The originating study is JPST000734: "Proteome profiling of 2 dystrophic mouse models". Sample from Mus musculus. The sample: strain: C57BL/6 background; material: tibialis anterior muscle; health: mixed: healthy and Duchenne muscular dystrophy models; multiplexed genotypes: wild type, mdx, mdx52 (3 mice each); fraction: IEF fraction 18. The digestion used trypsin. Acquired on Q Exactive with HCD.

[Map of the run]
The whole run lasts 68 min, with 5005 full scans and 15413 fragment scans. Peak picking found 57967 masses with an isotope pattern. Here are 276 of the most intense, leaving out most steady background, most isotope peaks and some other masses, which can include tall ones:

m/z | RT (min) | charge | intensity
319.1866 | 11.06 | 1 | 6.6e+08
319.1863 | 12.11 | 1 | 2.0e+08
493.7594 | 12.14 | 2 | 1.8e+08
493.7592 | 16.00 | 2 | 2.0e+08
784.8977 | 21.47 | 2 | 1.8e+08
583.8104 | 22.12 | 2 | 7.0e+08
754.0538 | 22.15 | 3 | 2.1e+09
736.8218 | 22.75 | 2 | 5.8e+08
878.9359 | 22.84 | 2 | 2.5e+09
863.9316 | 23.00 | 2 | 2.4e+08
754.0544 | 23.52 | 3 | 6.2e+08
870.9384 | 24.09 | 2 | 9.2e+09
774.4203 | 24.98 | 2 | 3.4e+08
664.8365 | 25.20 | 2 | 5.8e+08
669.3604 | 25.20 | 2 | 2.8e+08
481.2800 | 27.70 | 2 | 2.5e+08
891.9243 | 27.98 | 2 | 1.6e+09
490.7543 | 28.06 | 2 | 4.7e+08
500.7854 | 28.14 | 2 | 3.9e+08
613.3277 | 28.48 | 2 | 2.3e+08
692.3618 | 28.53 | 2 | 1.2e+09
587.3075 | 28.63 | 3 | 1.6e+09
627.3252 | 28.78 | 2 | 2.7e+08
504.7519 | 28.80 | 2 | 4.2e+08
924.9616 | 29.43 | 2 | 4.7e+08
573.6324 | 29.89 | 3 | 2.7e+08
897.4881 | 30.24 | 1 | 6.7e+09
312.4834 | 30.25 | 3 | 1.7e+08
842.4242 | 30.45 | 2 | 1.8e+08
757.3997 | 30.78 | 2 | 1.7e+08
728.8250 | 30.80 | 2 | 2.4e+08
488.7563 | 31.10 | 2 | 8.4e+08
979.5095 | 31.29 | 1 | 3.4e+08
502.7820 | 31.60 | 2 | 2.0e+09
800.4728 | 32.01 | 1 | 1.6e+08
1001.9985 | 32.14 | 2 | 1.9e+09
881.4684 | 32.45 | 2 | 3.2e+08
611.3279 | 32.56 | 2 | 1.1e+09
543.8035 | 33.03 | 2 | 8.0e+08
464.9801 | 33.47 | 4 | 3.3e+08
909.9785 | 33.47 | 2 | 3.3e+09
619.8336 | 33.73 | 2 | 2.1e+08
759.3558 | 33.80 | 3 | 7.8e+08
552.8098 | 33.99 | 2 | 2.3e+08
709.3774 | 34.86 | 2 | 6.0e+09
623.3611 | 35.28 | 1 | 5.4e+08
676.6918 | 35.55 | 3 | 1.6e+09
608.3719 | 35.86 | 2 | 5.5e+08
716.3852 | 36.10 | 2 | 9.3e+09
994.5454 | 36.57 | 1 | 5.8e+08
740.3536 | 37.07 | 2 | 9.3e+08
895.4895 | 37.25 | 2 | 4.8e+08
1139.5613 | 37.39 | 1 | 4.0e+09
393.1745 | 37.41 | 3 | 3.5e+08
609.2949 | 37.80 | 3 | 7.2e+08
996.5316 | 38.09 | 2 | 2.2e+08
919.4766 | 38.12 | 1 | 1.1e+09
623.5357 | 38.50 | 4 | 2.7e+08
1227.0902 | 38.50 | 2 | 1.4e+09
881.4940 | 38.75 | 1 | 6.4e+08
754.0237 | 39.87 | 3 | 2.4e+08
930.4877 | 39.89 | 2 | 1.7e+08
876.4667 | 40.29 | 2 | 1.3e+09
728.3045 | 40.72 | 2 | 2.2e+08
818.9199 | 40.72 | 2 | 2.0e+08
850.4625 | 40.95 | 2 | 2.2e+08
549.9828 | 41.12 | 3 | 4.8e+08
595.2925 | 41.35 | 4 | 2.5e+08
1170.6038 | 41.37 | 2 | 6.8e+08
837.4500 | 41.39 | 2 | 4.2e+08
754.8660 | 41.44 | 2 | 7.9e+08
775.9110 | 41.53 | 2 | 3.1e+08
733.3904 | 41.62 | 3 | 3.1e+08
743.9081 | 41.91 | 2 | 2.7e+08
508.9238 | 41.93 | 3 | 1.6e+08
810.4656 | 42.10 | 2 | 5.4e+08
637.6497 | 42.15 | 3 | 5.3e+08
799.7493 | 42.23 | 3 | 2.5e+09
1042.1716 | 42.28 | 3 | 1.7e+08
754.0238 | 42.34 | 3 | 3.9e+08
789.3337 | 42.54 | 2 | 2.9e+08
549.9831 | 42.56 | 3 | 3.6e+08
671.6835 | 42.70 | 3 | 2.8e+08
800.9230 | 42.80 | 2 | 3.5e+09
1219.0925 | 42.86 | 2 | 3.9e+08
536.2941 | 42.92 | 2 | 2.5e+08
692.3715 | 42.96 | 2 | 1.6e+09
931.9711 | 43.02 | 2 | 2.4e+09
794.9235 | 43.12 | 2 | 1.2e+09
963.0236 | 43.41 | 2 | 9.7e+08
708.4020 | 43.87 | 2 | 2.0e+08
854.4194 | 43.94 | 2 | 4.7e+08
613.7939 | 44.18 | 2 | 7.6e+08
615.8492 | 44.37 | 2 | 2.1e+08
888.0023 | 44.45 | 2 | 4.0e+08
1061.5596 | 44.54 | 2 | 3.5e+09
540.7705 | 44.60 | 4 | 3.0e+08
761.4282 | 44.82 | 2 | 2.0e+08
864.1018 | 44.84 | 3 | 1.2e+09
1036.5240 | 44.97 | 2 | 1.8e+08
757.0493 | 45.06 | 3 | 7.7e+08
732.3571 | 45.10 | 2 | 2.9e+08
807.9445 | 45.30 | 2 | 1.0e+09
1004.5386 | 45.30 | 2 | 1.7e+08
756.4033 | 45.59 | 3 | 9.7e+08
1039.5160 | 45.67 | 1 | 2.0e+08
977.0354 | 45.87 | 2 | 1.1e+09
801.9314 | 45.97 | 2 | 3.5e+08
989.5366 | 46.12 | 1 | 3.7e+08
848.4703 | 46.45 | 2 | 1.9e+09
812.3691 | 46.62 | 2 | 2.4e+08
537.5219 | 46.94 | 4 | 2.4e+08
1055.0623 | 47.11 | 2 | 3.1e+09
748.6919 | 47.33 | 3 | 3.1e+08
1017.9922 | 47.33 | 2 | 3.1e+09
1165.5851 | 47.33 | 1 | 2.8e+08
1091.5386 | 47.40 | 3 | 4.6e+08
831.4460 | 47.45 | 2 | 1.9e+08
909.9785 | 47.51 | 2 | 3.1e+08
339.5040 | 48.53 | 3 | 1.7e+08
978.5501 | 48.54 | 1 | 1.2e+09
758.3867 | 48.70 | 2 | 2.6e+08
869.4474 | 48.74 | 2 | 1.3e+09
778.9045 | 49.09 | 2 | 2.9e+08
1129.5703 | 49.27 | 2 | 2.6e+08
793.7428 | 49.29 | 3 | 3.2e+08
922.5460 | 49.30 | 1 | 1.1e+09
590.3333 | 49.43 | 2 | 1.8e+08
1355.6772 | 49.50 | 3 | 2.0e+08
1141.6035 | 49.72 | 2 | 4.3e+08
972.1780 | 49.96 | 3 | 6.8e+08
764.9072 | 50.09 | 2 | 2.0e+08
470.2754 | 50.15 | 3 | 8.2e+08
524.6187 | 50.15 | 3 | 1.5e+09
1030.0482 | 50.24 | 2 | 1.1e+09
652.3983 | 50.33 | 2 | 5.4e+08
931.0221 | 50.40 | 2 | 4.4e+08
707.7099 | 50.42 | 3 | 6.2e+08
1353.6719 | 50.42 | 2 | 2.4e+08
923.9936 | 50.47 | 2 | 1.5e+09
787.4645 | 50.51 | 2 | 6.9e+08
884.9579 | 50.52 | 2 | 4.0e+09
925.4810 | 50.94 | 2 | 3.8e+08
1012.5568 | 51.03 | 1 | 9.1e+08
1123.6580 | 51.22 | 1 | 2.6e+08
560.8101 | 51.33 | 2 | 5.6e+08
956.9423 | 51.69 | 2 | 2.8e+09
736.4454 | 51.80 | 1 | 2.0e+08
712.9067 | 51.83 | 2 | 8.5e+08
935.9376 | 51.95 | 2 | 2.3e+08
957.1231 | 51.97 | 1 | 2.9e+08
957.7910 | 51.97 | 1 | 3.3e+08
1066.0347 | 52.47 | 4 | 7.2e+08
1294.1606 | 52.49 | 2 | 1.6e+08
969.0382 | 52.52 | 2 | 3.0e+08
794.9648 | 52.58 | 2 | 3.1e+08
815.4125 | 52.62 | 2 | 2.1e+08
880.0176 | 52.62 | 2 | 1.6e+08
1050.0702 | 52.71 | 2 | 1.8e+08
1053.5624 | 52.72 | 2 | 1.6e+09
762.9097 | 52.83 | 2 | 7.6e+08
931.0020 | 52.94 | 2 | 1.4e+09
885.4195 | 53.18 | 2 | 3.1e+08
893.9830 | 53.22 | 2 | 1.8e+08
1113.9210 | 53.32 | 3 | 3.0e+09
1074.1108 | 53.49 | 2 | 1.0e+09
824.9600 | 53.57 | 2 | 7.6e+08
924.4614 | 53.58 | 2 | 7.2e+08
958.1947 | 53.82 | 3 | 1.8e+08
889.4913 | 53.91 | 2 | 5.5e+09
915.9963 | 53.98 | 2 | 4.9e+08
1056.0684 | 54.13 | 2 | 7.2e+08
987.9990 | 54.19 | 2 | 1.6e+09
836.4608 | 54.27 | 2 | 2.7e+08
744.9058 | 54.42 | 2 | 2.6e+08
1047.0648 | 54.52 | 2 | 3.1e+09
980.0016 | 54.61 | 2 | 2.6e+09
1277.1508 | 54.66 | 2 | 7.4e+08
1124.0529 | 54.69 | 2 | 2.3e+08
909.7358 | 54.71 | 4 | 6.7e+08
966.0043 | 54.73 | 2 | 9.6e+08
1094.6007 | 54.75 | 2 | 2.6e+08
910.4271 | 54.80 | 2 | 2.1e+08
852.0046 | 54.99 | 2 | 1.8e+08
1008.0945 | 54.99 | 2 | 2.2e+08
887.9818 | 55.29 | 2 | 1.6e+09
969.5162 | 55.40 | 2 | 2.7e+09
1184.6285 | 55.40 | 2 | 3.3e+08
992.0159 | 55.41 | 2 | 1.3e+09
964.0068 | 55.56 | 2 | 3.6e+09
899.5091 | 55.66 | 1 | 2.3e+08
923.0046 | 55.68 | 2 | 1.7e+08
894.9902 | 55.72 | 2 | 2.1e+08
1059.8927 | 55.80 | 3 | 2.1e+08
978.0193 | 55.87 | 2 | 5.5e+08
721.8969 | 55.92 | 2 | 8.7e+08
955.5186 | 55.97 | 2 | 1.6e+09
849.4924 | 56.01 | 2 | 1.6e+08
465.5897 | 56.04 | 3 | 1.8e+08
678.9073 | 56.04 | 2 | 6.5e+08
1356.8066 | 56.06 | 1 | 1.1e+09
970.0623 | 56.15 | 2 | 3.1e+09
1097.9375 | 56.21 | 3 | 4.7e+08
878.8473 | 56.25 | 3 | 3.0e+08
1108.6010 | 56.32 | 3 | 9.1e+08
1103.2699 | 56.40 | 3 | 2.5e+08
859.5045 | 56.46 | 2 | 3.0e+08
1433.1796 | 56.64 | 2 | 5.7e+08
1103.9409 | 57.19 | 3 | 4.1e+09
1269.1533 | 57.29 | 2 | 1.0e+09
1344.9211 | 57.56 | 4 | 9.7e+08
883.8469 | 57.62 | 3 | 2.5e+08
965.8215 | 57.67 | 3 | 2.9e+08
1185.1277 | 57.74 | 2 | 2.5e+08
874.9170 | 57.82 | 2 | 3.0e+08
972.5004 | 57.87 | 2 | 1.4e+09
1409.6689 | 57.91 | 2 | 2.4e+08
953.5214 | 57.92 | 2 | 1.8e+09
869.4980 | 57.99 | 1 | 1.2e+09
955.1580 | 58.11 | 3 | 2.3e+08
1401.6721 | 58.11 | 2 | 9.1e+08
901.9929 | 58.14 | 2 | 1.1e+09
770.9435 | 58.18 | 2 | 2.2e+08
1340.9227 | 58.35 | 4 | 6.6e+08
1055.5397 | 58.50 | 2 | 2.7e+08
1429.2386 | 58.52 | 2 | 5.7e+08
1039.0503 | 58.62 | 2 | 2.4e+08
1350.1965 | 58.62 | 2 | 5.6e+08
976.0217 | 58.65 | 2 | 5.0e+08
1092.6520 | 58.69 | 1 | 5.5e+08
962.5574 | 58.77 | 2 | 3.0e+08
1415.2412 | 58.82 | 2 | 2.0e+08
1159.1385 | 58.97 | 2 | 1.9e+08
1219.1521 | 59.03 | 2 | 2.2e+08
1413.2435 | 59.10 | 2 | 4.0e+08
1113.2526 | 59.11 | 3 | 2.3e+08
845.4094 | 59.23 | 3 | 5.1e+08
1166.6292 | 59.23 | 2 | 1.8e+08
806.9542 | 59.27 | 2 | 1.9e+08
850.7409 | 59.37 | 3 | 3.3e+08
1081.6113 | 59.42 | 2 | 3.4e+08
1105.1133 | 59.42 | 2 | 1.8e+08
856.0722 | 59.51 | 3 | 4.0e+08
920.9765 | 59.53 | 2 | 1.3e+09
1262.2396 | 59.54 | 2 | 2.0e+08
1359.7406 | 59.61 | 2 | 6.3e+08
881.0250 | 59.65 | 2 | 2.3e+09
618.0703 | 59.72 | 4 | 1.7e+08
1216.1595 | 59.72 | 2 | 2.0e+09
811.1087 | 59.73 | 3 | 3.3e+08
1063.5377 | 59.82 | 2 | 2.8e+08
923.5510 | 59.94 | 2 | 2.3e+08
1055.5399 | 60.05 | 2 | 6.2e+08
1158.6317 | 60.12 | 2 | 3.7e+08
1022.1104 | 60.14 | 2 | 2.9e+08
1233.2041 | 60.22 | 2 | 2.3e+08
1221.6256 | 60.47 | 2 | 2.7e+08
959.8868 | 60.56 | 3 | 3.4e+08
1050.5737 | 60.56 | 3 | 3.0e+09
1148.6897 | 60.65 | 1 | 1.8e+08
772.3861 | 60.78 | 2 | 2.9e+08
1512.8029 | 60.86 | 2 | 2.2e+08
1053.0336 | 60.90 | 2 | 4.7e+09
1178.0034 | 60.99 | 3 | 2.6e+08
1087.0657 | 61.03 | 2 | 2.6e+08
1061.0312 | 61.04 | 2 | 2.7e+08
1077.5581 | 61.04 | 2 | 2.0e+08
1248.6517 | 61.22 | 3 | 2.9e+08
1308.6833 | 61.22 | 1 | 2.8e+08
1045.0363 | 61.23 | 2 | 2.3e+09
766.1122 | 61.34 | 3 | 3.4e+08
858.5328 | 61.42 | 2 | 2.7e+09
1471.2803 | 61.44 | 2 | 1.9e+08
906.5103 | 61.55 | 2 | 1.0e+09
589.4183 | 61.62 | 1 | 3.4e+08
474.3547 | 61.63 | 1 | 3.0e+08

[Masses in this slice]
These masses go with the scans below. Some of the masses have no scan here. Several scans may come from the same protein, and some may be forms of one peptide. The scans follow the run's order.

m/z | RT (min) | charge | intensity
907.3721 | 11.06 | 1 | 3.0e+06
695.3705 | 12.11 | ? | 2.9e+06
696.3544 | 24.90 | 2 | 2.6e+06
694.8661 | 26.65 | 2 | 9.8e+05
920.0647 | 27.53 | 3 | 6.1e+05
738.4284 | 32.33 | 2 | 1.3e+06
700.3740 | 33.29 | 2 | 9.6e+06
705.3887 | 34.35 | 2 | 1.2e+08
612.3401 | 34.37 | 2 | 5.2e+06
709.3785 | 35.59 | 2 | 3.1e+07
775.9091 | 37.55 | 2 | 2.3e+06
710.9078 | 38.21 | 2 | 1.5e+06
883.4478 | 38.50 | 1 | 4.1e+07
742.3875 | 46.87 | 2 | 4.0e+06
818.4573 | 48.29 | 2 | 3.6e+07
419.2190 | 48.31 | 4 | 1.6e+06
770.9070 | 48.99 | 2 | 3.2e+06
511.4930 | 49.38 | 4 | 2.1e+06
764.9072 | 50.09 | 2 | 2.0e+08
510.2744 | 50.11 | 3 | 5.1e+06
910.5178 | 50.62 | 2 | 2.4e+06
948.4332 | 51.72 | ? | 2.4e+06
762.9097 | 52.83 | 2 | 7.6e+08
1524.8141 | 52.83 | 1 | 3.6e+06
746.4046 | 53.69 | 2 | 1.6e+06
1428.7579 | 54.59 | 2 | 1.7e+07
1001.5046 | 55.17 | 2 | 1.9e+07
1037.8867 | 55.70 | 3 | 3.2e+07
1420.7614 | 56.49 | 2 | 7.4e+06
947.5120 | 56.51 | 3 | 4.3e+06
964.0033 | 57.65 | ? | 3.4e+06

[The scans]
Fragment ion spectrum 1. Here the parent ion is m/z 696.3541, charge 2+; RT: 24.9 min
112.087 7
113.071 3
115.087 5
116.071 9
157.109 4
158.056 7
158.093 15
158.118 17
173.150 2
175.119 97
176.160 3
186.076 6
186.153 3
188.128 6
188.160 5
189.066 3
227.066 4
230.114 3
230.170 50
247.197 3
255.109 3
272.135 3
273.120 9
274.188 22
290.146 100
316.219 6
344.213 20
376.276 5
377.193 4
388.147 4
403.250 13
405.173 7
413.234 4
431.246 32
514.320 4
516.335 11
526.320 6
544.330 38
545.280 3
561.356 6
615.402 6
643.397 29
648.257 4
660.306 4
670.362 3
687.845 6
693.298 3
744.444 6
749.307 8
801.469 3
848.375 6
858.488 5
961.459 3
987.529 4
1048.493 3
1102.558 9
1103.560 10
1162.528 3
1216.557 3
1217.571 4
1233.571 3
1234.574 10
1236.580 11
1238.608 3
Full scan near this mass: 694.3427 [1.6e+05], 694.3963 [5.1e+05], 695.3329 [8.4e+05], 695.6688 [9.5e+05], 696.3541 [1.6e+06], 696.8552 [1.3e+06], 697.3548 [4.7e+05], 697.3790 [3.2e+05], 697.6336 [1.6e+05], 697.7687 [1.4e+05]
Peak labels: R-17 immonium = 112.087, y1-18 = 157.109, y1-17 = 158.093, y1 = 175.119, tag ion = 230.170, y2-18 = 272.135, y2-17 = 273.120, y2 = 290.146, a1 = 316.219, b1 = 344.213, y3-17 = 388.147, a2 = 403.250, y3 = 405.173, b2-18 = 413.234, b2 = 431.246, a3 = 516.335, b3-18 = 526.320, b3 = 544.330, a4 = 615.402, b4 = 643.397, y6 = 648.257, precursor-17(2+) = 687.845, b5 = 744.444, y7 = 749.307, b6 = 801.469, y8 = 848.375, b7 = 858.488, y9 = 961.459, b8 = 987.529, y10 = 1048.493, b9 = 1102.558, b9 M+1 = 1103.560
Assignment: (tmt)-NSLVTGGEDDR (prob. 0.99)

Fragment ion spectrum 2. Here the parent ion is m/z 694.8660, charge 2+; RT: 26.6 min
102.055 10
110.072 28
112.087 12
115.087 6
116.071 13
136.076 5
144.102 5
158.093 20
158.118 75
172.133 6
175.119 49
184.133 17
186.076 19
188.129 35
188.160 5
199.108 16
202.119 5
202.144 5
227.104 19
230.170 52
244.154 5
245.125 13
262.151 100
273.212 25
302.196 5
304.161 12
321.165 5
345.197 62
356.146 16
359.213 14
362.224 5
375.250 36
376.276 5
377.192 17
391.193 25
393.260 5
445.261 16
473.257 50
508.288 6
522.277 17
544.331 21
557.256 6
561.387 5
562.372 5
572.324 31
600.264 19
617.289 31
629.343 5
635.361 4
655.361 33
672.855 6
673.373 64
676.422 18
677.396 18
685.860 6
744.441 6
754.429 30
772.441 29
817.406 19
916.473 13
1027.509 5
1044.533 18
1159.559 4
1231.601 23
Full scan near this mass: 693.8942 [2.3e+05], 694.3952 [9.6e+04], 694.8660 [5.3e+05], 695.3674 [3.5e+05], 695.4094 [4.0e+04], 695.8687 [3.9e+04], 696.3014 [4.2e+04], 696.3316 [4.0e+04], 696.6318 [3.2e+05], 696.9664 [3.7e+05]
Peak labels: E immonium = 102.055, R-17 immonium = 112.087, y1-17 = 158.093, y1 = 175.119, int. PE-28 = 199.108, int. PE = 227.104, tag ion = 230.170, y2-17 = 245.125, y2 = 262.151, b1 = 345.197, int. PEE = 356.146, y3 = 391.193, a2 = 445.261, b2 = 473.257, a3 = 544.331, b3 = 572.324, y5-17 = 600.264, y5 = 617.289, b4-18 = 655.361, b4 = 673.373, precursor-18(2+) = 685.860, a5 = 744.441, b5-18 = 754.429, b5 = 772.441, y7 = 817.406, y8 = 916.473, y9-17 = 1027.509, y9 = 1044.533
Assignment: (tmt)-DQVTVPEESR (prob. 0.99)

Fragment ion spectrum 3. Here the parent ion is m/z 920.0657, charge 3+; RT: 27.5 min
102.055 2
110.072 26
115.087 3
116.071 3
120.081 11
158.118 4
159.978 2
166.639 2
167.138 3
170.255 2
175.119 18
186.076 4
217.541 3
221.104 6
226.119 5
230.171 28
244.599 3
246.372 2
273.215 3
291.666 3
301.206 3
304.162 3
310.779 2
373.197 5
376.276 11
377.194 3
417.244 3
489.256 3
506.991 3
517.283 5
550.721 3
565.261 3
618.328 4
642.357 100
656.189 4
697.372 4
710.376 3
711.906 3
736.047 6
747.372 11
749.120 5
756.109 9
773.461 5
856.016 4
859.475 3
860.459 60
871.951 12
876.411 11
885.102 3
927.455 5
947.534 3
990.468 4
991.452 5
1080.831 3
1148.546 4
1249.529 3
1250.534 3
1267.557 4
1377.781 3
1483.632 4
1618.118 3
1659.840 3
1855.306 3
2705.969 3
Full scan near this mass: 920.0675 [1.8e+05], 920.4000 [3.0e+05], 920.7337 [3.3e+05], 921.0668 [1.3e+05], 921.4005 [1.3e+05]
Peak labels: E immonium = 102.055, H immonium = 110.072, F immonium = 120.081, y1 = 175.119, int. PQ = 226.119, tag ion = 230.171, a1 = 273.215, b1 = 301.206, y2 = 304.162, y3 = 417.244, b3 = 517.283, b4 = 618.328, y5 = 642.357, b5 = 747.372, b6 = 876.411, y8-64 = 927.455, b7 = 990.468, y8 = 991.452, b10 = 1249.529, b10 M+1 = 1250.534, b12 = 1483.632
Assignment: (tmt)-ASETEENGSDSFM(ox)HSM(ox)DPQLER (prob. 0.99)

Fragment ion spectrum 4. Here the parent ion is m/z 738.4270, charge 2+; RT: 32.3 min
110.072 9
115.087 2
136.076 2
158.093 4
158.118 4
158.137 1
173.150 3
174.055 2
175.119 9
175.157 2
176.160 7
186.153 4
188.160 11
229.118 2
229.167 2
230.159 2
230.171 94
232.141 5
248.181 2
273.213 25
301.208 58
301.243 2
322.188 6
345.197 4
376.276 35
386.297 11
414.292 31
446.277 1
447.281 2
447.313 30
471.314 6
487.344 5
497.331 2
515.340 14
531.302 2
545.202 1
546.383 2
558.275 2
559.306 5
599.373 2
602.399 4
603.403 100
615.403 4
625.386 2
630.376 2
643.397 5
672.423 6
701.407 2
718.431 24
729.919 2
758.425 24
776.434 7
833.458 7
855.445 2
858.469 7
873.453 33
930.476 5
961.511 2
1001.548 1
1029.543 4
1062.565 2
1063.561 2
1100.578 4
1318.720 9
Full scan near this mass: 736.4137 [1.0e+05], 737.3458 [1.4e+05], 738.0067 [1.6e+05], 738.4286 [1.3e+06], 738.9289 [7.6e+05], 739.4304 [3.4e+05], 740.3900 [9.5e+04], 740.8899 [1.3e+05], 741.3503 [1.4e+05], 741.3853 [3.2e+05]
Peak labels: tag ion = 230.171, a1 = 273.213, b1 = 301.208, y1 = 376.276, a2 = 386.297, b2 = 414.292, y2 = 447.313, a3 = 487.344, b3-18 = 497.331, b3 = 515.340, y3 = 546.383, y4 = 603.403, a4 = 615.403, b4-18 = 625.386, b4 = 643.397, y5-17 = 701.407, y5 = 718.431, precursor-17(2+) = 729.919, b5 = 758.425, y6 = 833.458, b6-18 = 855.445, b6 = 873.453, b7 = 930.476, y7 = 961.511, a8 = 1001.548, b8 = 1029.543, y8 = 1062.565, y8 M+1 = 1063.561, b9 = 1100.578
Assignment: (tmt)-ALTQDDGVAK(tmt) (prob. 0.99)

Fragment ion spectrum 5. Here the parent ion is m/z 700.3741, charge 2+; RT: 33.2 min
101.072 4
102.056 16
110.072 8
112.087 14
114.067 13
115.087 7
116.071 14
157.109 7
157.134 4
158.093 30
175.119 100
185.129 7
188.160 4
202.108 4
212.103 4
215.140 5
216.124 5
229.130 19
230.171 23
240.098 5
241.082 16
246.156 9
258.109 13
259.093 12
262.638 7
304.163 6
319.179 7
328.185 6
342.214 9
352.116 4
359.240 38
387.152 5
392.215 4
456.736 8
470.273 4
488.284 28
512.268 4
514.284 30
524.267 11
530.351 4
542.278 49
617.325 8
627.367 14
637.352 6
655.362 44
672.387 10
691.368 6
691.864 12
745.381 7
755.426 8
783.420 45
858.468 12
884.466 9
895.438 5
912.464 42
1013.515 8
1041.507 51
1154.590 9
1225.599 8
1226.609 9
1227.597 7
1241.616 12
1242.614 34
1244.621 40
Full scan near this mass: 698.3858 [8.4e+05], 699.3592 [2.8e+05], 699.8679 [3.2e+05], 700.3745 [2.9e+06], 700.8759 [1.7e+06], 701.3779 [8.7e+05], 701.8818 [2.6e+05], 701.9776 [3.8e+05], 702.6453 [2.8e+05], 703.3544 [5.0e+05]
Peak labels: Q immonium = 101.072, E immonium = 102.056, R-17 immonium = 112.087, y1-18 = 157.109, int. LA-28 = 157.134, y1-17 = 158.093, y1 = 175.119, int. LA = 185.129, y2-17 = 229.130, tag ion = 230.171, int. QE-18 = 240.098, int. EE-18 = 241.082, y2 = 246.156, int. QE = 258.109, int. EE = 259.093, y3-17 = 342.214, y3 = 359.240, int. QEE = 387.152, y4-18 = 470.273, y4 = 488.284, a3 = 514.284, b3-18 = 524.267, b3 = 542.278, y5 = 617.325, a4 = 627.367, b4-18 = 637.352, b4 = 655.362, precursor-18(2+) = 691.368, precursor-17(2+) = 691.864, y6 = 745.381, a5 = 755.426, b5 = 783.420, y7 = 858.468, a6 = 884.466, b6-17 = 895.438, b6 = 912.464, a7 = 1013.515, b7 = 1041.507, b8 = 1154.590
Assignment: (tmt)-D(-h2o)QSLQEELAR (prob. 0.75) / (tmt)-DQS(-h2o)LQEELAR (prob. 0.15)
Too few site-determining ions to place the modification firmly.

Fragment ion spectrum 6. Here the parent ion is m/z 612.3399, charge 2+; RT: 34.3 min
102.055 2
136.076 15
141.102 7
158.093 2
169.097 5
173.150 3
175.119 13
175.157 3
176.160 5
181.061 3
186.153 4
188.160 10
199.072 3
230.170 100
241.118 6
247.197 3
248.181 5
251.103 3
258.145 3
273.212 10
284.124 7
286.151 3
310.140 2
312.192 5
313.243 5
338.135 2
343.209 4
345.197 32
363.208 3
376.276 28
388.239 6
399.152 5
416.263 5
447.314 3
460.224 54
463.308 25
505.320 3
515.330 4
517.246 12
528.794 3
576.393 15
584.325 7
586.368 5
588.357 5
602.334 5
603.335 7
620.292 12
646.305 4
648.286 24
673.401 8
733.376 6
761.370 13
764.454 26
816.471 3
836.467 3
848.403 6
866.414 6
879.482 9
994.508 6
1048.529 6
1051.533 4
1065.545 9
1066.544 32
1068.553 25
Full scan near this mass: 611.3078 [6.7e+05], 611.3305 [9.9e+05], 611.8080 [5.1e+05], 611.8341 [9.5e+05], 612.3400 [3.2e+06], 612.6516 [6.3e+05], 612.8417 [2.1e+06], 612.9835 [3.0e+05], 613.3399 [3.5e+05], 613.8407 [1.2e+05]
Peak labels: tag ion = 230.170, b1 = 345.197, y1 = 376.276, b2 = 460.224, y2 = 463.308, b3 = 517.246, y3 = 576.393, precursor-18(2+) = 603.335, a4 = 620.292, b4 = 648.286, a5 = 733.376, b5 = 761.370, y5 = 764.454, b6 = 848.403, y6 = 879.482
Assignment: (tmt)-DDGMLSK(tmt) (prob. 0.99)

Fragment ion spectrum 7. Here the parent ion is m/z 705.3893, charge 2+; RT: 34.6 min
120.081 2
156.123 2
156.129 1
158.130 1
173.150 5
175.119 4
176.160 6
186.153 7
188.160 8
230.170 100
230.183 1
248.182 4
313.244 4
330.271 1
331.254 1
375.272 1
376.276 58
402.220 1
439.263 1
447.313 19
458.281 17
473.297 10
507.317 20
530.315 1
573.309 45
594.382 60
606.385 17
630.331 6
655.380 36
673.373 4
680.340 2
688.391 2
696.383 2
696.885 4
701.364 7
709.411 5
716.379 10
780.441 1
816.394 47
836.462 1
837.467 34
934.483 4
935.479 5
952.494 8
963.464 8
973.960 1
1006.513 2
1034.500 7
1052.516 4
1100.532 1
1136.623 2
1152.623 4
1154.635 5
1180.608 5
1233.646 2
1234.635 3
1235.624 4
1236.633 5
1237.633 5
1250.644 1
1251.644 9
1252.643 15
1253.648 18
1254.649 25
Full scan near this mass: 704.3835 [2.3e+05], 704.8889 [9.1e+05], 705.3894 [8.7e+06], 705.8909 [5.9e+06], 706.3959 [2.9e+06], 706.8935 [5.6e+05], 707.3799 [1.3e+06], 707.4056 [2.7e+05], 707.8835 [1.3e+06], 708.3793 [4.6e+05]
Peak labels: F immonium = 120.081, tag ion = 230.170, y1 = 376.276, y2 = 447.313, b1 = 458.281, b2 = 573.309, y3 = 594.382, b3 = 630.331, a4 = 673.373, precursor-18(2+) = 696.383, b4 = 701.364, y4 = 709.411, y5 = 780.441, b5 = 816.394, y6 = 837.467, y7-18 = 934.483, y7 = 952.494, b6 = 963.464, b7 = 1034.500
Assignment: (tmt)-K(succ)DGADFAK(tmt) (prob. 0.90)

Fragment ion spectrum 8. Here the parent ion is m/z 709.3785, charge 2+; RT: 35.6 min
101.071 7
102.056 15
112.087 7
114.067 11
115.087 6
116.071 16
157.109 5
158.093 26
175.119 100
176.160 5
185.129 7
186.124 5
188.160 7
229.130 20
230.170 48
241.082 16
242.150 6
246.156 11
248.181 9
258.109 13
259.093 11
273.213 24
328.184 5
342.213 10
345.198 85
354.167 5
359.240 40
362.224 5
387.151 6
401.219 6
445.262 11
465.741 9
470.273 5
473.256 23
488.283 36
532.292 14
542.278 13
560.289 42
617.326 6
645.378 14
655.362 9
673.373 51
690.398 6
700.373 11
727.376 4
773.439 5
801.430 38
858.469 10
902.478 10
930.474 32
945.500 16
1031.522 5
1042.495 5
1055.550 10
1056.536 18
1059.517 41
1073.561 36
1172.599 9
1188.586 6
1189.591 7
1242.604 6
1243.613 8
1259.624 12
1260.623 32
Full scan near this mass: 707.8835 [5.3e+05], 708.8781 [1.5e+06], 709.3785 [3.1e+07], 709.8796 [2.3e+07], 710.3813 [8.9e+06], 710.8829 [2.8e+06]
Peak labels: Q immonium = 101.071, E immonium = 102.056, R-17 immonium = 112.087, y1-18 = 157.109, y1-17 = 158.093, y1 = 175.119, int. LA = 185.129, y2-17 = 229.130, tag ion = 230.170, int. EE-18 = 241.082, int. LQ = 242.150, y2 = 246.156, int. QE = 258.109, int. EE = 259.093, y3-17 = 342.213, b1 = 345.198, y3 = 359.240, int. QEE = 387.151, a2 = 445.262, y4-18 = 470.273, b2 = 473.256, y4 = 488.283, a3 = 532.292, b3-18 = 542.278, b3 = 560.289, y5 = 617.326, a4 = 645.378, b4-18 = 655.362, b4 = 673.373, precursor-18(2+) = 700.373, y6-18 = 727.376, a5 = 773.439, b5 = 801.430, y7 = 858.469, a6 = 902.478, b6 = 930.474, y8 = 945.500, a7 = 1031.522, b7-17 = 1042.495, y9-18 = 1055.550, y9-17 = 1056.536, b7 = 1059.517, y9 = 1073.561, b8 = 1172.599
Assignment: (tmt)-DQSLQEELAR (prob. 0.99)

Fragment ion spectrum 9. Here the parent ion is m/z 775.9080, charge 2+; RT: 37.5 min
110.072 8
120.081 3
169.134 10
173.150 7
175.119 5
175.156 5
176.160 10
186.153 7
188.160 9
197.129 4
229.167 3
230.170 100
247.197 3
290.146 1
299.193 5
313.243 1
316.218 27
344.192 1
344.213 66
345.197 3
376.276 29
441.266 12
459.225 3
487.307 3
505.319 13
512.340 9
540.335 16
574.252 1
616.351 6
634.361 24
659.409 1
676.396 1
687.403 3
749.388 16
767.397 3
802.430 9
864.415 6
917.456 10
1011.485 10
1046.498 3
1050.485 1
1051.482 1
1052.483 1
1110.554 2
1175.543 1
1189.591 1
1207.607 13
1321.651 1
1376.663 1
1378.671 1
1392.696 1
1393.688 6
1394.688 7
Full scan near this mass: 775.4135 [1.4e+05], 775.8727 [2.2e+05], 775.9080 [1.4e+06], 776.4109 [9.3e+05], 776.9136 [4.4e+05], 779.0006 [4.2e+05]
Peak labels: F immonium = 120.081, int. PV-28 = 169.134, int. PV = 197.129, tag ion = 230.170, a1 = 316.218, b1 = 344.213, y1 = 376.276, b2 = 441.266, int. PVFD = 459.225, y2-18 = 487.307, y2 = 505.319, a3 = 512.340, b3 = 540.335, int. PVFDD = 574.252, y3-18 = 616.351, y3 = 634.361, a4 = 659.409, b4 = 687.403, y4 = 749.388, precursor-17(2+) = 767.397, b5 = 802.430, y5 = 864.415, b6 = 917.456, y6 = 1011.485, b7 = 1046.498, y7 = 1110.554, b8 = 1175.543, y8-18 = 1189.591, y8 = 1207.607
Assignment: (tmt)-NPVFDDEEK(tmt) (prob. 0.99)

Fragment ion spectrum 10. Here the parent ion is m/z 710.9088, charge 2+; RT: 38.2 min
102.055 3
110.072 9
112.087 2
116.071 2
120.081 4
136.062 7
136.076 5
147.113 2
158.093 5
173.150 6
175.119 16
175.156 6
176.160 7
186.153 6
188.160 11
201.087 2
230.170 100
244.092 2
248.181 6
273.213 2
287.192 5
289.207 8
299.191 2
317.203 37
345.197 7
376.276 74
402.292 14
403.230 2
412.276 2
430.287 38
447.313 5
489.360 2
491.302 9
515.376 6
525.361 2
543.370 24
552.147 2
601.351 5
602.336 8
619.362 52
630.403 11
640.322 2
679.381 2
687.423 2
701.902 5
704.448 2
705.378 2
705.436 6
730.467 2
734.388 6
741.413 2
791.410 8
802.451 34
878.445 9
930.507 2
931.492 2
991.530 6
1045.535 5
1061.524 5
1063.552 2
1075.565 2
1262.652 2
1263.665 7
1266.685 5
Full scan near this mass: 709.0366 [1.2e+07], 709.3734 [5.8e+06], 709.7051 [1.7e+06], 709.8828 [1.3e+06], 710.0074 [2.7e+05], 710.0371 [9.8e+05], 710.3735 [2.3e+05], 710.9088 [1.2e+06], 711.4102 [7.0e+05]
Peak labels: tag ion = 230.170, int. N(deam)Q = 244.092, a1 = 289.207, b1 = 317.203, y1 = 376.276, a2 = 402.292, b2-18 = 412.276, b2 = 430.287, y2 = 491.302, a3 = 515.376, b3-18 = 525.361, b3 = 543.370, y3-18 = 601.351, y3-17 = 602.336, y3 = 619.362, b4 = 630.403, b5 = 687.423, precursor-18(2+) = 701.902, y4 = 734.388, y5 = 791.410, b6 = 802.451, y6 = 878.445, b7 = 930.507, y7 = 991.530, b8 = 1045.535
Assignment: (tmt)-SLLSGN(deam)QDK(tmt) (prob. 0.99)

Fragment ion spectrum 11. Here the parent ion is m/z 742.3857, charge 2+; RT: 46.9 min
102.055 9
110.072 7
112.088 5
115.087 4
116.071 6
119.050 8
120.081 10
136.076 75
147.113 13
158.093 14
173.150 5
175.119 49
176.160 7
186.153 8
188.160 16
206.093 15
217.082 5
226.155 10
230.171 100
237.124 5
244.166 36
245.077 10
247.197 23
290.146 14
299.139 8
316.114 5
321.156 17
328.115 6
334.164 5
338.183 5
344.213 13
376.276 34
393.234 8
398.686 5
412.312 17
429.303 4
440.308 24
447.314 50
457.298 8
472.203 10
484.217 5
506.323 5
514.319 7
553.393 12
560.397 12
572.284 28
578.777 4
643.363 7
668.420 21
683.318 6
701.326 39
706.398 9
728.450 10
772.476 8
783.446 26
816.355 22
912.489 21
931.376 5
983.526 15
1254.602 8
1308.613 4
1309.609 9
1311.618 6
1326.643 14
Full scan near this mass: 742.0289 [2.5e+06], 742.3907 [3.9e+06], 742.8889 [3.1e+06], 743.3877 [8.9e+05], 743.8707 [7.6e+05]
Peak labels: E immonium = 102.055, R-17 immonium = 112.088, Y immonium = 136.076, y1-17 = 158.093, y1 = 175.119, int. DE-28 = 217.082, tag ion = 230.171, int. DE = 245.077, int. DEA = 316.114, y2-17 = 321.156, y2 = 338.183, a2 = 412.312, b2 = 440.308, y3-17 = 484.217, b3 = 553.393, y4 = 572.284, b4 = 668.420, y5-18 = 683.318, y5 = 701.326, b5 = 783.446, y6 = 816.355, b6 = 912.489, y7 = 931.376, b7 = 983.526
Assignment: (tmt)-PLLDDEAYYR (prob. 0.99)

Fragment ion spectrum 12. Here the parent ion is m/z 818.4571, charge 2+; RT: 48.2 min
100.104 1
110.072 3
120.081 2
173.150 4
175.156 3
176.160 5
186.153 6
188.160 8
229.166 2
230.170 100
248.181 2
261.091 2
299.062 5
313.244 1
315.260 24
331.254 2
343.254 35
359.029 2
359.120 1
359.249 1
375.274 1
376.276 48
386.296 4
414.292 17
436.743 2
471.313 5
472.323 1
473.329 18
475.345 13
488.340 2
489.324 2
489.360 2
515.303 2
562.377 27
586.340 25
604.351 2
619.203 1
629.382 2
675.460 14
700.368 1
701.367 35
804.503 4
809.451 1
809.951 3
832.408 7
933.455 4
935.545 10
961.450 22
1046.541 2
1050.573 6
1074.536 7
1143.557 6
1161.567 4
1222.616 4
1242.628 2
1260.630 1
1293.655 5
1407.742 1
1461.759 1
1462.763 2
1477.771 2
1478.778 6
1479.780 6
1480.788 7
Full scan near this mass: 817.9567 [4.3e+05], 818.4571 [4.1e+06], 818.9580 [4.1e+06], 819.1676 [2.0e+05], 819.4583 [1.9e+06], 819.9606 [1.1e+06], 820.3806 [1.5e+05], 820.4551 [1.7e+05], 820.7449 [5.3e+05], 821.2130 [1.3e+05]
Peak labels: tag ion = 230.170, int. ME = 261.091, a1 = 315.260, b1 = 343.254, int. AGDD = 359.120, y1-17 = 359.249, y1 = 376.276, a2 = 386.296, b2 = 414.292, b3 = 471.313, y2 = 475.345, y3 = 562.377, b4 = 586.340, y4 = 675.460, b5 = 701.367, y5 = 804.503, precursor-18(2+) = 809.451, b6 = 832.408, a7 = 933.455, y6 = 935.545, b7 = 961.450, a8 = 1046.541, y7 = 1050.573, b8 = 1074.536, b9-18 = 1143.557, b9 = 1161.567, y9 = 1222.616, b10-18 = 1242.628, b10 = 1260.630, y10 = 1293.655
Assignment: (tmt)-LAGDDMEISVK(tmt) (prob. 0.99)

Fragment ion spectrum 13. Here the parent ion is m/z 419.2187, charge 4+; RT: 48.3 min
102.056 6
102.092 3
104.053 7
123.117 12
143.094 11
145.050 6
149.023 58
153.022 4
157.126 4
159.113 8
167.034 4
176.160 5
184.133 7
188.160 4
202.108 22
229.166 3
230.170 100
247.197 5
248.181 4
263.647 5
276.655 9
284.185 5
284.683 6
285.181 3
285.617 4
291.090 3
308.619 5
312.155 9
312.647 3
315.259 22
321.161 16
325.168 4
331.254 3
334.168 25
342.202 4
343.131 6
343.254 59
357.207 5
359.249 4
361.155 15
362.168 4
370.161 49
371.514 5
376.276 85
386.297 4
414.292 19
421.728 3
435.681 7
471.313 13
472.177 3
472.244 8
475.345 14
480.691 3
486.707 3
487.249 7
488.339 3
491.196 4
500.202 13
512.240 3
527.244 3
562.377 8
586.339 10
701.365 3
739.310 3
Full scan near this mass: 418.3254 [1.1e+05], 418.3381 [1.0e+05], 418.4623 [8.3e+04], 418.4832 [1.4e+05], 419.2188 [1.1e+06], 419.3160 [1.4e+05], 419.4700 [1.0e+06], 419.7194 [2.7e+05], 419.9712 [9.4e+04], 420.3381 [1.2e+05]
Peak labels: none
Assignment: unknown

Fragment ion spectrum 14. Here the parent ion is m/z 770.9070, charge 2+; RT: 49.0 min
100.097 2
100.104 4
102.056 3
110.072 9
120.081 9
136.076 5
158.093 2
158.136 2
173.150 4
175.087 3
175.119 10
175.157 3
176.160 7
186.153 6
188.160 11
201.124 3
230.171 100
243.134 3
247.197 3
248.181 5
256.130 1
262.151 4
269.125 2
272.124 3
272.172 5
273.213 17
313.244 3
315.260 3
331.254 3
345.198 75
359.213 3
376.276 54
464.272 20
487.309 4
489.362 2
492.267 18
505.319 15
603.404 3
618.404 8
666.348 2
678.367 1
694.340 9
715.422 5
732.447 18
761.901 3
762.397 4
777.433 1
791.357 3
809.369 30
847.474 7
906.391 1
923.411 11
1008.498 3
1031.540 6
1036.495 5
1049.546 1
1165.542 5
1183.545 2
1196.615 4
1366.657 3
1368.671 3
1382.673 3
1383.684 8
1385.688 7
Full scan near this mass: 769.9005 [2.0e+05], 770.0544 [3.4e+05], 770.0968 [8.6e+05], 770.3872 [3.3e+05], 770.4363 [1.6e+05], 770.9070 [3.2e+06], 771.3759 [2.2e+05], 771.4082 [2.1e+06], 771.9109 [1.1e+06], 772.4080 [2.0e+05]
Peak labels: E immonium = 102.056, F immonium = 120.081, tag ion = 230.171, int. LE = 243.134, b1 = 345.198, y1 = 376.276, a2 = 464.272, y2-18 = 487.309, b2 = 492.267, y2 = 505.319, y3 = 618.404, a3 = 666.348, b3 = 694.340, y4-17 = 715.422, y4 = 732.447, precursor-18(2+) = 761.901, precursor-17(2+) = 762.397, b4-18 = 791.357, b4 = 809.369, y5 = 847.474, b5-17 = 906.391, b5 = 923.411, a6 = 1008.498, y6-18 = 1031.540, b6 = 1036.495, y6 = 1049.546, b7 = 1165.542, y7 = 1196.615
Assignment: (tmt)-DFW(ox)DNLEK(tmt) (prob. 0.90)

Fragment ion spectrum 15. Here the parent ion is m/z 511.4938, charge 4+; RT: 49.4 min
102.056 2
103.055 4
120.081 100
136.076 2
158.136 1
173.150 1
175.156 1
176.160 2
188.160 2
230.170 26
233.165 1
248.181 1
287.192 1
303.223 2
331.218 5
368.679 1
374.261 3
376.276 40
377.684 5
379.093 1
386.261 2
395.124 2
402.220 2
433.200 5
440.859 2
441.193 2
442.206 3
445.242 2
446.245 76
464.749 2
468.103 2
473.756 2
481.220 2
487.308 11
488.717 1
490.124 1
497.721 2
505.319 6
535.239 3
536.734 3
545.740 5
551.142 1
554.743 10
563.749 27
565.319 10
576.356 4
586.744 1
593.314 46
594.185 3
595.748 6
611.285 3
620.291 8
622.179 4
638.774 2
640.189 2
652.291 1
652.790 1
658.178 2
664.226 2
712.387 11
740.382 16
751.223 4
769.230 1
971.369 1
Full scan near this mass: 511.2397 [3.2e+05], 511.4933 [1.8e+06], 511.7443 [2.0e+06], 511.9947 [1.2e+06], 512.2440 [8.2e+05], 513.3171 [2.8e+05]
Peak labels: E immonium = 102.056, F immonium = 120.081, tag ion = 230.170, a1 = 303.223, b1 = 331.218, y1 = 376.276, b2 = 446.245, y2-18 = 487.308, y2 = 505.319, y9-64(2+) = 563.749, a3 = 565.319, y3 = 576.356, y9-18(2+) = 586.744, b3 = 593.314, y9(2+) = 595.748, y10-64(2+) = 620.291, y10(2+) = 652.291, y10(2+) M+1 = 652.790, a4 = 712.387, b4 = 740.382
Assignment: (tmt)-TDFFIGGEEGM(ox)AEK(tmt) + a calcium ion in place of two protons (+37.947 Da) (site open) (prob. 0.90)

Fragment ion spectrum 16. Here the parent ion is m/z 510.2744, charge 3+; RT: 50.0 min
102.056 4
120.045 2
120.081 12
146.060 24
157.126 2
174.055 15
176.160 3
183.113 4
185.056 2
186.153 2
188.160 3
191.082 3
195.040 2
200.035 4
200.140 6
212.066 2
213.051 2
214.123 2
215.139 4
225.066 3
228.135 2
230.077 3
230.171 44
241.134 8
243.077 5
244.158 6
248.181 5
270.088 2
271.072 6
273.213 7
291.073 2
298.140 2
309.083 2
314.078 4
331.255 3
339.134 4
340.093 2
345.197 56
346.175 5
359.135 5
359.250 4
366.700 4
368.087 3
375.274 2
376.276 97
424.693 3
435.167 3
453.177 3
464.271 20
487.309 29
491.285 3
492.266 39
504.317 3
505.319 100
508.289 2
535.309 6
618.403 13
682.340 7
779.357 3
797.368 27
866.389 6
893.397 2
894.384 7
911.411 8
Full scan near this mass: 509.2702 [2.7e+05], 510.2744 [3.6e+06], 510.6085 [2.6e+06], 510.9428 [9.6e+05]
Against scan 14, the neutral mass is about 12.00 Da lighter. Recurring here: scan 14's b1, b2, y1, y2 and y3. Shifted by that mass: scan 14's b3 to 682.340, b4 to 797.368, b5 to 911.411.
Peak labels: E immonium = 102.056, F immonium = 120.081, int. NL-28 = 200.140, int. NL = 228.135, int. DN = 230.077, tag ion = 230.171, y2-18(2+) = 244.158, b1 = 345.197, y1-17 = 359.250, y1 = 376.276, int. FW(kyn)D = 453.177, a2 = 464.271, y2-18 = 487.309, b2 = 492.266, y2 = 505.319, y3 = 618.403, b3 = 682.340, b4-18 = 779.357, b4 = 797.368, b5-18 = 893.397, b5-17 = 894.384, b5 = 911.411
Assignment: (tmt)-DFW(kyn)DNLEK(tmt) (prob. 0.90)

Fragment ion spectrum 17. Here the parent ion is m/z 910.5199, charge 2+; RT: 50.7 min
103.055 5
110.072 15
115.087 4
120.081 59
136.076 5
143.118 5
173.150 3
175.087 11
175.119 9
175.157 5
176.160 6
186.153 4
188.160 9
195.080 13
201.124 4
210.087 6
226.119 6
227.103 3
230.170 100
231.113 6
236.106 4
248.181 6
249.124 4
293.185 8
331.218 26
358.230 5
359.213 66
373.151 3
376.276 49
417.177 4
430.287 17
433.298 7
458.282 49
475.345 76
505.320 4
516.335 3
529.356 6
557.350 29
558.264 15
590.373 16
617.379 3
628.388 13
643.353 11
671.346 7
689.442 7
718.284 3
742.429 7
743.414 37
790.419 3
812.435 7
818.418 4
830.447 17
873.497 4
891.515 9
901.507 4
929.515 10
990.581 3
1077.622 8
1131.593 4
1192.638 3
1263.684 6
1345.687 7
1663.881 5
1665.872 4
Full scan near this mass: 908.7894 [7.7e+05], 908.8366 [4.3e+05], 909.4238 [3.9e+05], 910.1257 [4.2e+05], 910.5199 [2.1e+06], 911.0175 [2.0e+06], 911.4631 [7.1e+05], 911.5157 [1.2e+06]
Peak labels: tag ion = 230.170, a1 = 331.218, b1 = 359.213, y1 = 376.276, int. W(ox)VD = 417.177, a2 = 430.287, b2 = 458.282, y2 = 475.345, a3 = 529.356, b3 = 557.350, y3 = 590.373, b4 = 628.388, y4 = 689.442, b5 = 743.414, b6-18 = 812.435, b6 = 830.447, y5-18 = 873.497, y5 = 891.515, precursor-18(2+) = 901.507, b7 = 929.515, y6 = 990.581, y7 = 1077.622, b8 = 1131.593, y8 = 1192.638, y9 = 1263.684, b10 = 1345.687
Assignment: (tmt)-EVVADSVW(ox)VDVK(tmt) (prob. 0.90)

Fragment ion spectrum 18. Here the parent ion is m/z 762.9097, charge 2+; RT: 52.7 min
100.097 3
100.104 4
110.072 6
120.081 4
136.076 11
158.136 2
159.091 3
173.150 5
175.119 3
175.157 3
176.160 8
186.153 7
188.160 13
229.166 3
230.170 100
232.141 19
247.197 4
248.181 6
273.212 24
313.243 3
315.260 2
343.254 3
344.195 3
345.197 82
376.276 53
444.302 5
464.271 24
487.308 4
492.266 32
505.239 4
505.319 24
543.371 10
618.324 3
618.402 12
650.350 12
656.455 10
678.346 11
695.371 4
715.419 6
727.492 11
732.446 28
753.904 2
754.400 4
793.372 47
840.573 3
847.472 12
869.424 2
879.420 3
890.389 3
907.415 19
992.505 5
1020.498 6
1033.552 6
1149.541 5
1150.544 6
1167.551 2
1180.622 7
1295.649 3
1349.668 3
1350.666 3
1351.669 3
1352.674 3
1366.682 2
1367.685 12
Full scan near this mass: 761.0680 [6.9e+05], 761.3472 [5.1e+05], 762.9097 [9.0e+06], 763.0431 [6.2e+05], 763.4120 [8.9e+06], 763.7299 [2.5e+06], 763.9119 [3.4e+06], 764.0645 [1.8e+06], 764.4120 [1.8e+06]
Relative to scan 16, this peptide measures about 4.00 Da lighter. The peaks in common include scan 16's b1, b2, y1, y2 and y3. Shifted by that mass: that scan's b3 to 678.346, b4 to 793.372, b5 to 907.415.
Peak labels: F immonium = 120.081, W immonium = 159.091, tag ion = 230.170, b1 = 345.197, y1 = 376.276, a2 = 464.271, y2-18 = 487.308, b2 = 492.266, y2 = 505.319, y3 = 618.402, a3 = 650.350, b3 = 678.346, y4-17 = 715.419, y4 = 732.446, precursor-18(2+) = 753.904, precursor-17(2+) = 754.400, b4 = 793.372, y5 = 847.472, a5 = 879.420, b5-17 = 890.389, b5 = 907.415, a6 = 992.505, b6 = 1020.498, y6 = 1033.552, b7 = 1149.541, b7 M+1 = 1150.544, y7 = 1180.622
Assignment: (tmt)-DFWDNLEK(tmt) (prob. 0.99)

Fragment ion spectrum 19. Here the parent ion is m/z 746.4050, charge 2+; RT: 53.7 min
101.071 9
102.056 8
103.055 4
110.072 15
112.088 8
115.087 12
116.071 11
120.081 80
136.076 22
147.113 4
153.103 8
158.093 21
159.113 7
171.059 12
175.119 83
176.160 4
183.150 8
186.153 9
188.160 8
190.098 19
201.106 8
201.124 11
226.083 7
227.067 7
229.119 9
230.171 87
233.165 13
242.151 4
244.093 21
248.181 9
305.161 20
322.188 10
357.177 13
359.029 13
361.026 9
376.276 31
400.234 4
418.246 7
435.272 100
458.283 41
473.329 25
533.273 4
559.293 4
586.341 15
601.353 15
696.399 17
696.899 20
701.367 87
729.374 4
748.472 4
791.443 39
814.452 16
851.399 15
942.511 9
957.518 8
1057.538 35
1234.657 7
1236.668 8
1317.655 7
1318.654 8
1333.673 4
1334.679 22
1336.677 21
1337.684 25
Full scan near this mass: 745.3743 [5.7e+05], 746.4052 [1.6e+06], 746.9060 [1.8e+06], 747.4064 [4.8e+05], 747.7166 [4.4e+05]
Peak labels: Q immonium = 101.071, R-17 immonium = 112.088, F immonium = 120.081, y1-17 = 158.093, y1 = 175.119, int. DL-28 = 201.124, int. DL = 229.119, tag ion = 230.171, int. LQ = 242.151, int. QD = 244.093, y2-17 = 305.161, y2 = 322.188, int. QDL = 357.177, y3-17 = 418.246, y3 = 435.272, b1 = 458.283, y4-17 = 533.273, b2 = 586.341, b3 = 701.367, y6 = 791.443, b4 = 814.452, b5 = 942.511, b6 = 1057.538
Assignment: (tmt)-K(succ)QDLQDLFR (prob. 0.90)

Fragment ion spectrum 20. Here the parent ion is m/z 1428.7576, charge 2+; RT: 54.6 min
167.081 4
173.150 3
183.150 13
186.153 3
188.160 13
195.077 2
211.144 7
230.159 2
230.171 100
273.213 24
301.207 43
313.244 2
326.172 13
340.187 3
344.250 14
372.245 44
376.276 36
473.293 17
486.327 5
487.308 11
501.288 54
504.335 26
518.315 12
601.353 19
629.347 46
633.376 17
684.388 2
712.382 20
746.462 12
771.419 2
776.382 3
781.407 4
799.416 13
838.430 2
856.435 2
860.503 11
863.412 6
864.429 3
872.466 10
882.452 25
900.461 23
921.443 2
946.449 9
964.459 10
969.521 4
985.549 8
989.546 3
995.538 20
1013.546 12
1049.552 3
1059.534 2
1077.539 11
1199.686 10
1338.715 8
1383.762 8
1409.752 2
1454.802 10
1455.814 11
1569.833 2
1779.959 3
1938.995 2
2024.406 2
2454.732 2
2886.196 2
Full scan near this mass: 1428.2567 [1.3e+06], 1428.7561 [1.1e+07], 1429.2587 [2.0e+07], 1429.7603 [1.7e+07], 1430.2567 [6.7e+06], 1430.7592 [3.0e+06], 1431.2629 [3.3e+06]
Peak labels: int. LP-28 = 183.150, int. LP = 211.144, tag ion = 230.171, a1 = 273.213, b1 = 301.207, int. PID = 326.172, int. PLE = 340.187, a2 = 344.250, b2 = 372.245, y1 = 376.276, a3 = 473.293, y2-18 = 486.327, y2-17 = 487.308, b3 = 501.288, y2 = 504.335, a4 = 601.353, b4 = 629.347, y3 = 633.376, b5-64 = 712.382, y4 = 746.462, b5 = 776.382, b6-64 = 799.416, y5 = 860.503, b6 = 863.412, b7-64 = 900.461, b7-18 = 946.449, b7 = 964.459, y6 = 989.546, b8-64 = 1013.546, a8 = 1049.552, b8-18 = 1059.534, b8 = 1077.539, y8 = 1199.686, b11-64 = 1338.715, y10 = 1383.762, b12-64 = 1409.752, y11 = 1454.802, y11 M+1 = 1455.814, y12 = 1569.833, y14 = 1779.959
Assignment: (tmt)-AAEQM(ox)STLPIDAPSPLENLEQK(tmt) (prob. 0.99)

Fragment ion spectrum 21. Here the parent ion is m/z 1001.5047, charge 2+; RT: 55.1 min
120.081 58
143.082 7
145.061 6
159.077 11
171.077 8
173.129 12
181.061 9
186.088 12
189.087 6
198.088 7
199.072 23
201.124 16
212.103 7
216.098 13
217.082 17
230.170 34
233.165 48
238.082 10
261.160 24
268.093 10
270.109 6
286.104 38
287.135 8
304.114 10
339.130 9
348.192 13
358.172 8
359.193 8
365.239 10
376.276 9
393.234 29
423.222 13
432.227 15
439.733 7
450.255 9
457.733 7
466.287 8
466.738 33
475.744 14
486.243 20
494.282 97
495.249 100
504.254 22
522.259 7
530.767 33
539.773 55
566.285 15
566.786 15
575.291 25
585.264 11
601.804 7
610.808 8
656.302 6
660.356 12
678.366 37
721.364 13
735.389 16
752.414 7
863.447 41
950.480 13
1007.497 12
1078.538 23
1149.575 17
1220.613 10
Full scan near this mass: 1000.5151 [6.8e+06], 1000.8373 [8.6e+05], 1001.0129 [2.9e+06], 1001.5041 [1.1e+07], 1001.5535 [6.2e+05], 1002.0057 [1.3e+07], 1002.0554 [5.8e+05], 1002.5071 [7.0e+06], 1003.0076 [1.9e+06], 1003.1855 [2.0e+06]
Peak labels: F immonium = 120.081, int. SGA-18 = 198.088, y2-18 = 201.124, int. SGA = 216.098, tag ion = 230.170, int. SES-18 = 286.104, int. SGAA = 287.135, int. SES = 304.114, y3-18 = 348.192, a1 = 365.239, b1 = 393.234, a2 = 466.287, b2 = 494.282, b4-18 = 660.356, b4 = 678.366, b5 = 735.389, b6 = 863.447, b7 = 950.480, b8 = 1007.497, b9 = 1078.538, b10 = 1149.575, b11 = 1220.613
Assignment: (tmt)-YTPSGQSGAAASESLFIS (prob. 0.99)

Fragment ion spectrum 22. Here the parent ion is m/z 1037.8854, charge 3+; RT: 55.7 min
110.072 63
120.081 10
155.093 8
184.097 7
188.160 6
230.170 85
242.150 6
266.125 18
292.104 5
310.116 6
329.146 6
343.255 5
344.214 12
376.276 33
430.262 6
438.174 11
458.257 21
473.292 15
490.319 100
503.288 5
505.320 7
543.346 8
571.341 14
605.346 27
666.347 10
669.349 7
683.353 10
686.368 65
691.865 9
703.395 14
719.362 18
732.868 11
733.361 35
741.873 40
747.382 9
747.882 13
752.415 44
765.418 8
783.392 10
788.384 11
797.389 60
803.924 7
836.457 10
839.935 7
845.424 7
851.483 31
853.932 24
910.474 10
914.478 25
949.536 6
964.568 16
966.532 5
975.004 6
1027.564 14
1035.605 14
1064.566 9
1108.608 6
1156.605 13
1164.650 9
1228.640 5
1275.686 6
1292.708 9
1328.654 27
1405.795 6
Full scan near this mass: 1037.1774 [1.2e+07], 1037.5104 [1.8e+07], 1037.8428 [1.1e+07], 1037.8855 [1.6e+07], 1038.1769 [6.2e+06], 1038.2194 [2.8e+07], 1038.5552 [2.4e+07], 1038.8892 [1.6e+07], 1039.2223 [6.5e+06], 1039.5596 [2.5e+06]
Peak labels: H immonium = 110.072, F immonium = 120.081, tag ion = 230.170, int. QL = 242.150, int. HQ = 266.125, int. GDH = 310.116, int. QEA = 329.146, b1 = 344.214, y1 = 376.276, a2 = 430.262, int. GDHQ = 438.174, b2 = 458.257, y2-17 = 473.292, y2 = 490.319, a3 = 543.346, b3 = 571.341, y3 = 605.346, b4 = 686.368, y10(2+) = 703.395, b10(2+) = 733.361, y4 = 752.415, b11-18(2+) = 788.384, b11(2+) = 797.389, b12-17(2+) = 845.424, y5 = 851.483, b12(2+) = 853.932, b13(2+) = 910.474, b5 = 914.478, y6 = 964.568, b6 = 1027.564, y7 = 1035.605, b7 = 1156.605, y8 = 1164.650, y9-17 = 1275.686, y9 = 1292.708, b9 = 1328.654, y10 = 1405.795
Assignment: (tmt)-NNIDK(succ)LEGDHQLIQEALVFDNK(tmt) (prob. 0.90)

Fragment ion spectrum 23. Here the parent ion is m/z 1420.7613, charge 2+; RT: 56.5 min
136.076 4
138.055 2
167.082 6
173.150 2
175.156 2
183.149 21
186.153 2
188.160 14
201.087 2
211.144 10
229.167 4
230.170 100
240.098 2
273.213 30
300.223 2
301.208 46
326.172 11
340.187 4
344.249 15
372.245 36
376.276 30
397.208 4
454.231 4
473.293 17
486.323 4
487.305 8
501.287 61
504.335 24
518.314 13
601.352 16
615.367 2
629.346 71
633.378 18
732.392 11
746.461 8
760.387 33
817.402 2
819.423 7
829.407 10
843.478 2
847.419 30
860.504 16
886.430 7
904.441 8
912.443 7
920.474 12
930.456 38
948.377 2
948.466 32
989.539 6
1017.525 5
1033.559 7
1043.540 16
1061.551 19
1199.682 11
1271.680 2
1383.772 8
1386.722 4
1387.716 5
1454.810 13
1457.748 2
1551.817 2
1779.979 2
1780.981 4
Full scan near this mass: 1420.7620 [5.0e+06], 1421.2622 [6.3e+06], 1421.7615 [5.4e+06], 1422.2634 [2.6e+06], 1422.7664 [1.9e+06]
Compared with scan 20, the neutral mass is about 15.99 Da lighter. Recurring here: scan 20's y3, y4, y5, y6, y8, y10, y11 and y14. Moved by the same mass: that scan's b5 to 760.387, b6 to 847.419, b7 to 948.466, b8 to 1061.551.
Peak labels: int. LP-28 = 183.149, int. AE = 201.087, int. LP = 211.144, tag ion = 230.170, a1 = 273.213, b1 = 301.208, int. PID = 326.172, int. PLE = 340.187, a2 = 344.249, b2 = 372.245, y1 = 376.276, int. PIDA = 397.208, int. PLEN = 454.231, a3 = 473.293, y2-18 = 486.323, y2-17 = 487.305, b3 = 501.287, y2 = 504.335, a4 = 601.352, y3-18 = 615.367, b4 = 629.346, y3 = 633.378, a5 = 732.392, y4 = 746.461, b5 = 760.387, a6 = 819.423, b6-18 = 829.407, y5-17 = 843.478, b6 = 847.419, y5 = 860.504, a7 = 920.474, b7-18 = 930.456, b7 = 948.466, y6 = 989.539, a8 = 1033.559, b8-18 = 1043.540, b8 = 1061.551, y8 = 1199.682, b10 = 1271.680, y10 = 1383.772, b11 = 1386.722, b11 M+1 = 1387.716, y11 = 1454.810, b12 = 1457.748, y12-18 = 1551.817, y14 = 1779.979
Assignment: (tmt)-AAEQMSTLPIDAPSPLENLEQK(tmt) (prob. 0.99)

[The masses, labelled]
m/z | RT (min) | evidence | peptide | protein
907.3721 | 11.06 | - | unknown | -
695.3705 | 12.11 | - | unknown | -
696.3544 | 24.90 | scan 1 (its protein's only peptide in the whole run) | (tmt)-NSLVTGGEDDR | Stag1 (rests on one peptide)
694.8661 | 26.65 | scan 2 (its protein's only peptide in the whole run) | (tmt)-DQVTVPEESR | Igdcc4 (rests on one peptide)
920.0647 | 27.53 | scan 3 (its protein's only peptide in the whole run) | (tmt)-ASETEENGSDSFM(ox)HSM(ox)DPQLER | Dnm1 (rests on one peptide)
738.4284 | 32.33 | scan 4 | (tmt)-ALTQDDGVAK(tmt) | C3
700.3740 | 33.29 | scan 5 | (tmt)-D(-h2o)QSLQEELAR (site uncertain) | Actn2
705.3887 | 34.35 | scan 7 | (tmt)-K(succ)DGADFAK(tmt) | Aldoa (or a close relative)
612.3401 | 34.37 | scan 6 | (tmt)-DDGMLSK(tmt) | C3
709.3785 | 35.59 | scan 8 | (tmt)-DQSLQEELAR | Actn2
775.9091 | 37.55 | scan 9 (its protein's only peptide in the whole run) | (tmt)-NPVFDDEEK(tmt) | Gga3 (rests on one peptide)
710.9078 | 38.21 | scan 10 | (tmt)-SLLSGN(deam)QDK(tmt) | Map4
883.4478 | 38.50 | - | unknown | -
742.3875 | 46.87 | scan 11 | (tmt)-PLLDDEAYYR | Cpt1b
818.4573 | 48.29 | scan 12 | (tmt)-LAGDDMEISVK(tmt) | Capn1
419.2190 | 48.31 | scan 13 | unknown | -
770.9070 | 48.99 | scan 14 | (tmt)-DFW(ox)DNLEK(tmt) | Apoa1
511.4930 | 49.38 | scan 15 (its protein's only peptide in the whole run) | (tmt)-TDFFIGGEEGM(ox)AEK(tmt) + a calcium ion in place of two protons (+37.947 Da) (site open) | Nudc (rests on one peptide)
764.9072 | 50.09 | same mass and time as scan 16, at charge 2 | (tmt)-DFW(kyn)DNLEK(tmt) | Apoa1
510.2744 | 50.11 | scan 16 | (tmt)-DFW(kyn)DNLEK(tmt) | Apoa1
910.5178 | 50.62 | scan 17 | (tmt)-EVVADSVW(ox)VDVK(tmt) | C3
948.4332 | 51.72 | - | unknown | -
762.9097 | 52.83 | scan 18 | (tmt)-DFWDNLEK(tmt) | Apoa1
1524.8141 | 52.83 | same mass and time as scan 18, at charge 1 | (tmt)-DFWDNLEK(tmt) | Apoa1
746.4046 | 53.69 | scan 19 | (tmt)-K(succ)QDLQDLFR | Cpt1b
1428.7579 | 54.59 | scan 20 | (tmt)-AAEQM(ox)STLPIDAPSPLENLEQK(tmt) | Map4
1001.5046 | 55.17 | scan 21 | (tmt)-YTPSGQSGAAASESLFIS | Aldoa
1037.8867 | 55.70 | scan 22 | (tmt)-NNIDK(succ)LEGDHQLIQEALVFDNK(tmt) | Actn2
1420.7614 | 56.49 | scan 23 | (tmt)-AAEQMSTLPIDAPSPLENLEQK(tmt) | Map4
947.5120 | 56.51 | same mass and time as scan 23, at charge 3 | (tmt)-AAEQMSTLPIDAPSPLENLEQK(tmt) | Map4
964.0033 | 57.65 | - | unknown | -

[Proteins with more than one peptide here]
- Scans 4, 6 and 17: 3 peptides of Complement C3 (C3, P01027). These scans cover residues 399-408, 545-556 and 1498-1504 of its 1663 residues.
- Scans 5, 8 and 22: 2 peptides of Alpha-actinin-2 (Actn2, Q9JI91). These scans cover residues 622-631 and 690-711 of its 894 residues.
- Scans 7 and 21: 2 peptides of Fructose-bisphosphate aldolase A (Aldoa, P05064). These scans cover residues 140-147 and 343-360 of its 364 residues. 1 of the peptides could also come from a close relative.
- Scans 10, 20 and 23: 2 peptides of Microtubule-associated protein (Map4, A0A0G2JFH2). These scans cover residues 5-26 and 231-239 of its 1441 residues.
- Scans 11 and 19: 2 peptides of Carnitine O-palmitoyltransferase 1, muscle isoform (Cpt1b, Q924X2). These scans cover residues 194-203 and 626-634 of its 772 residues.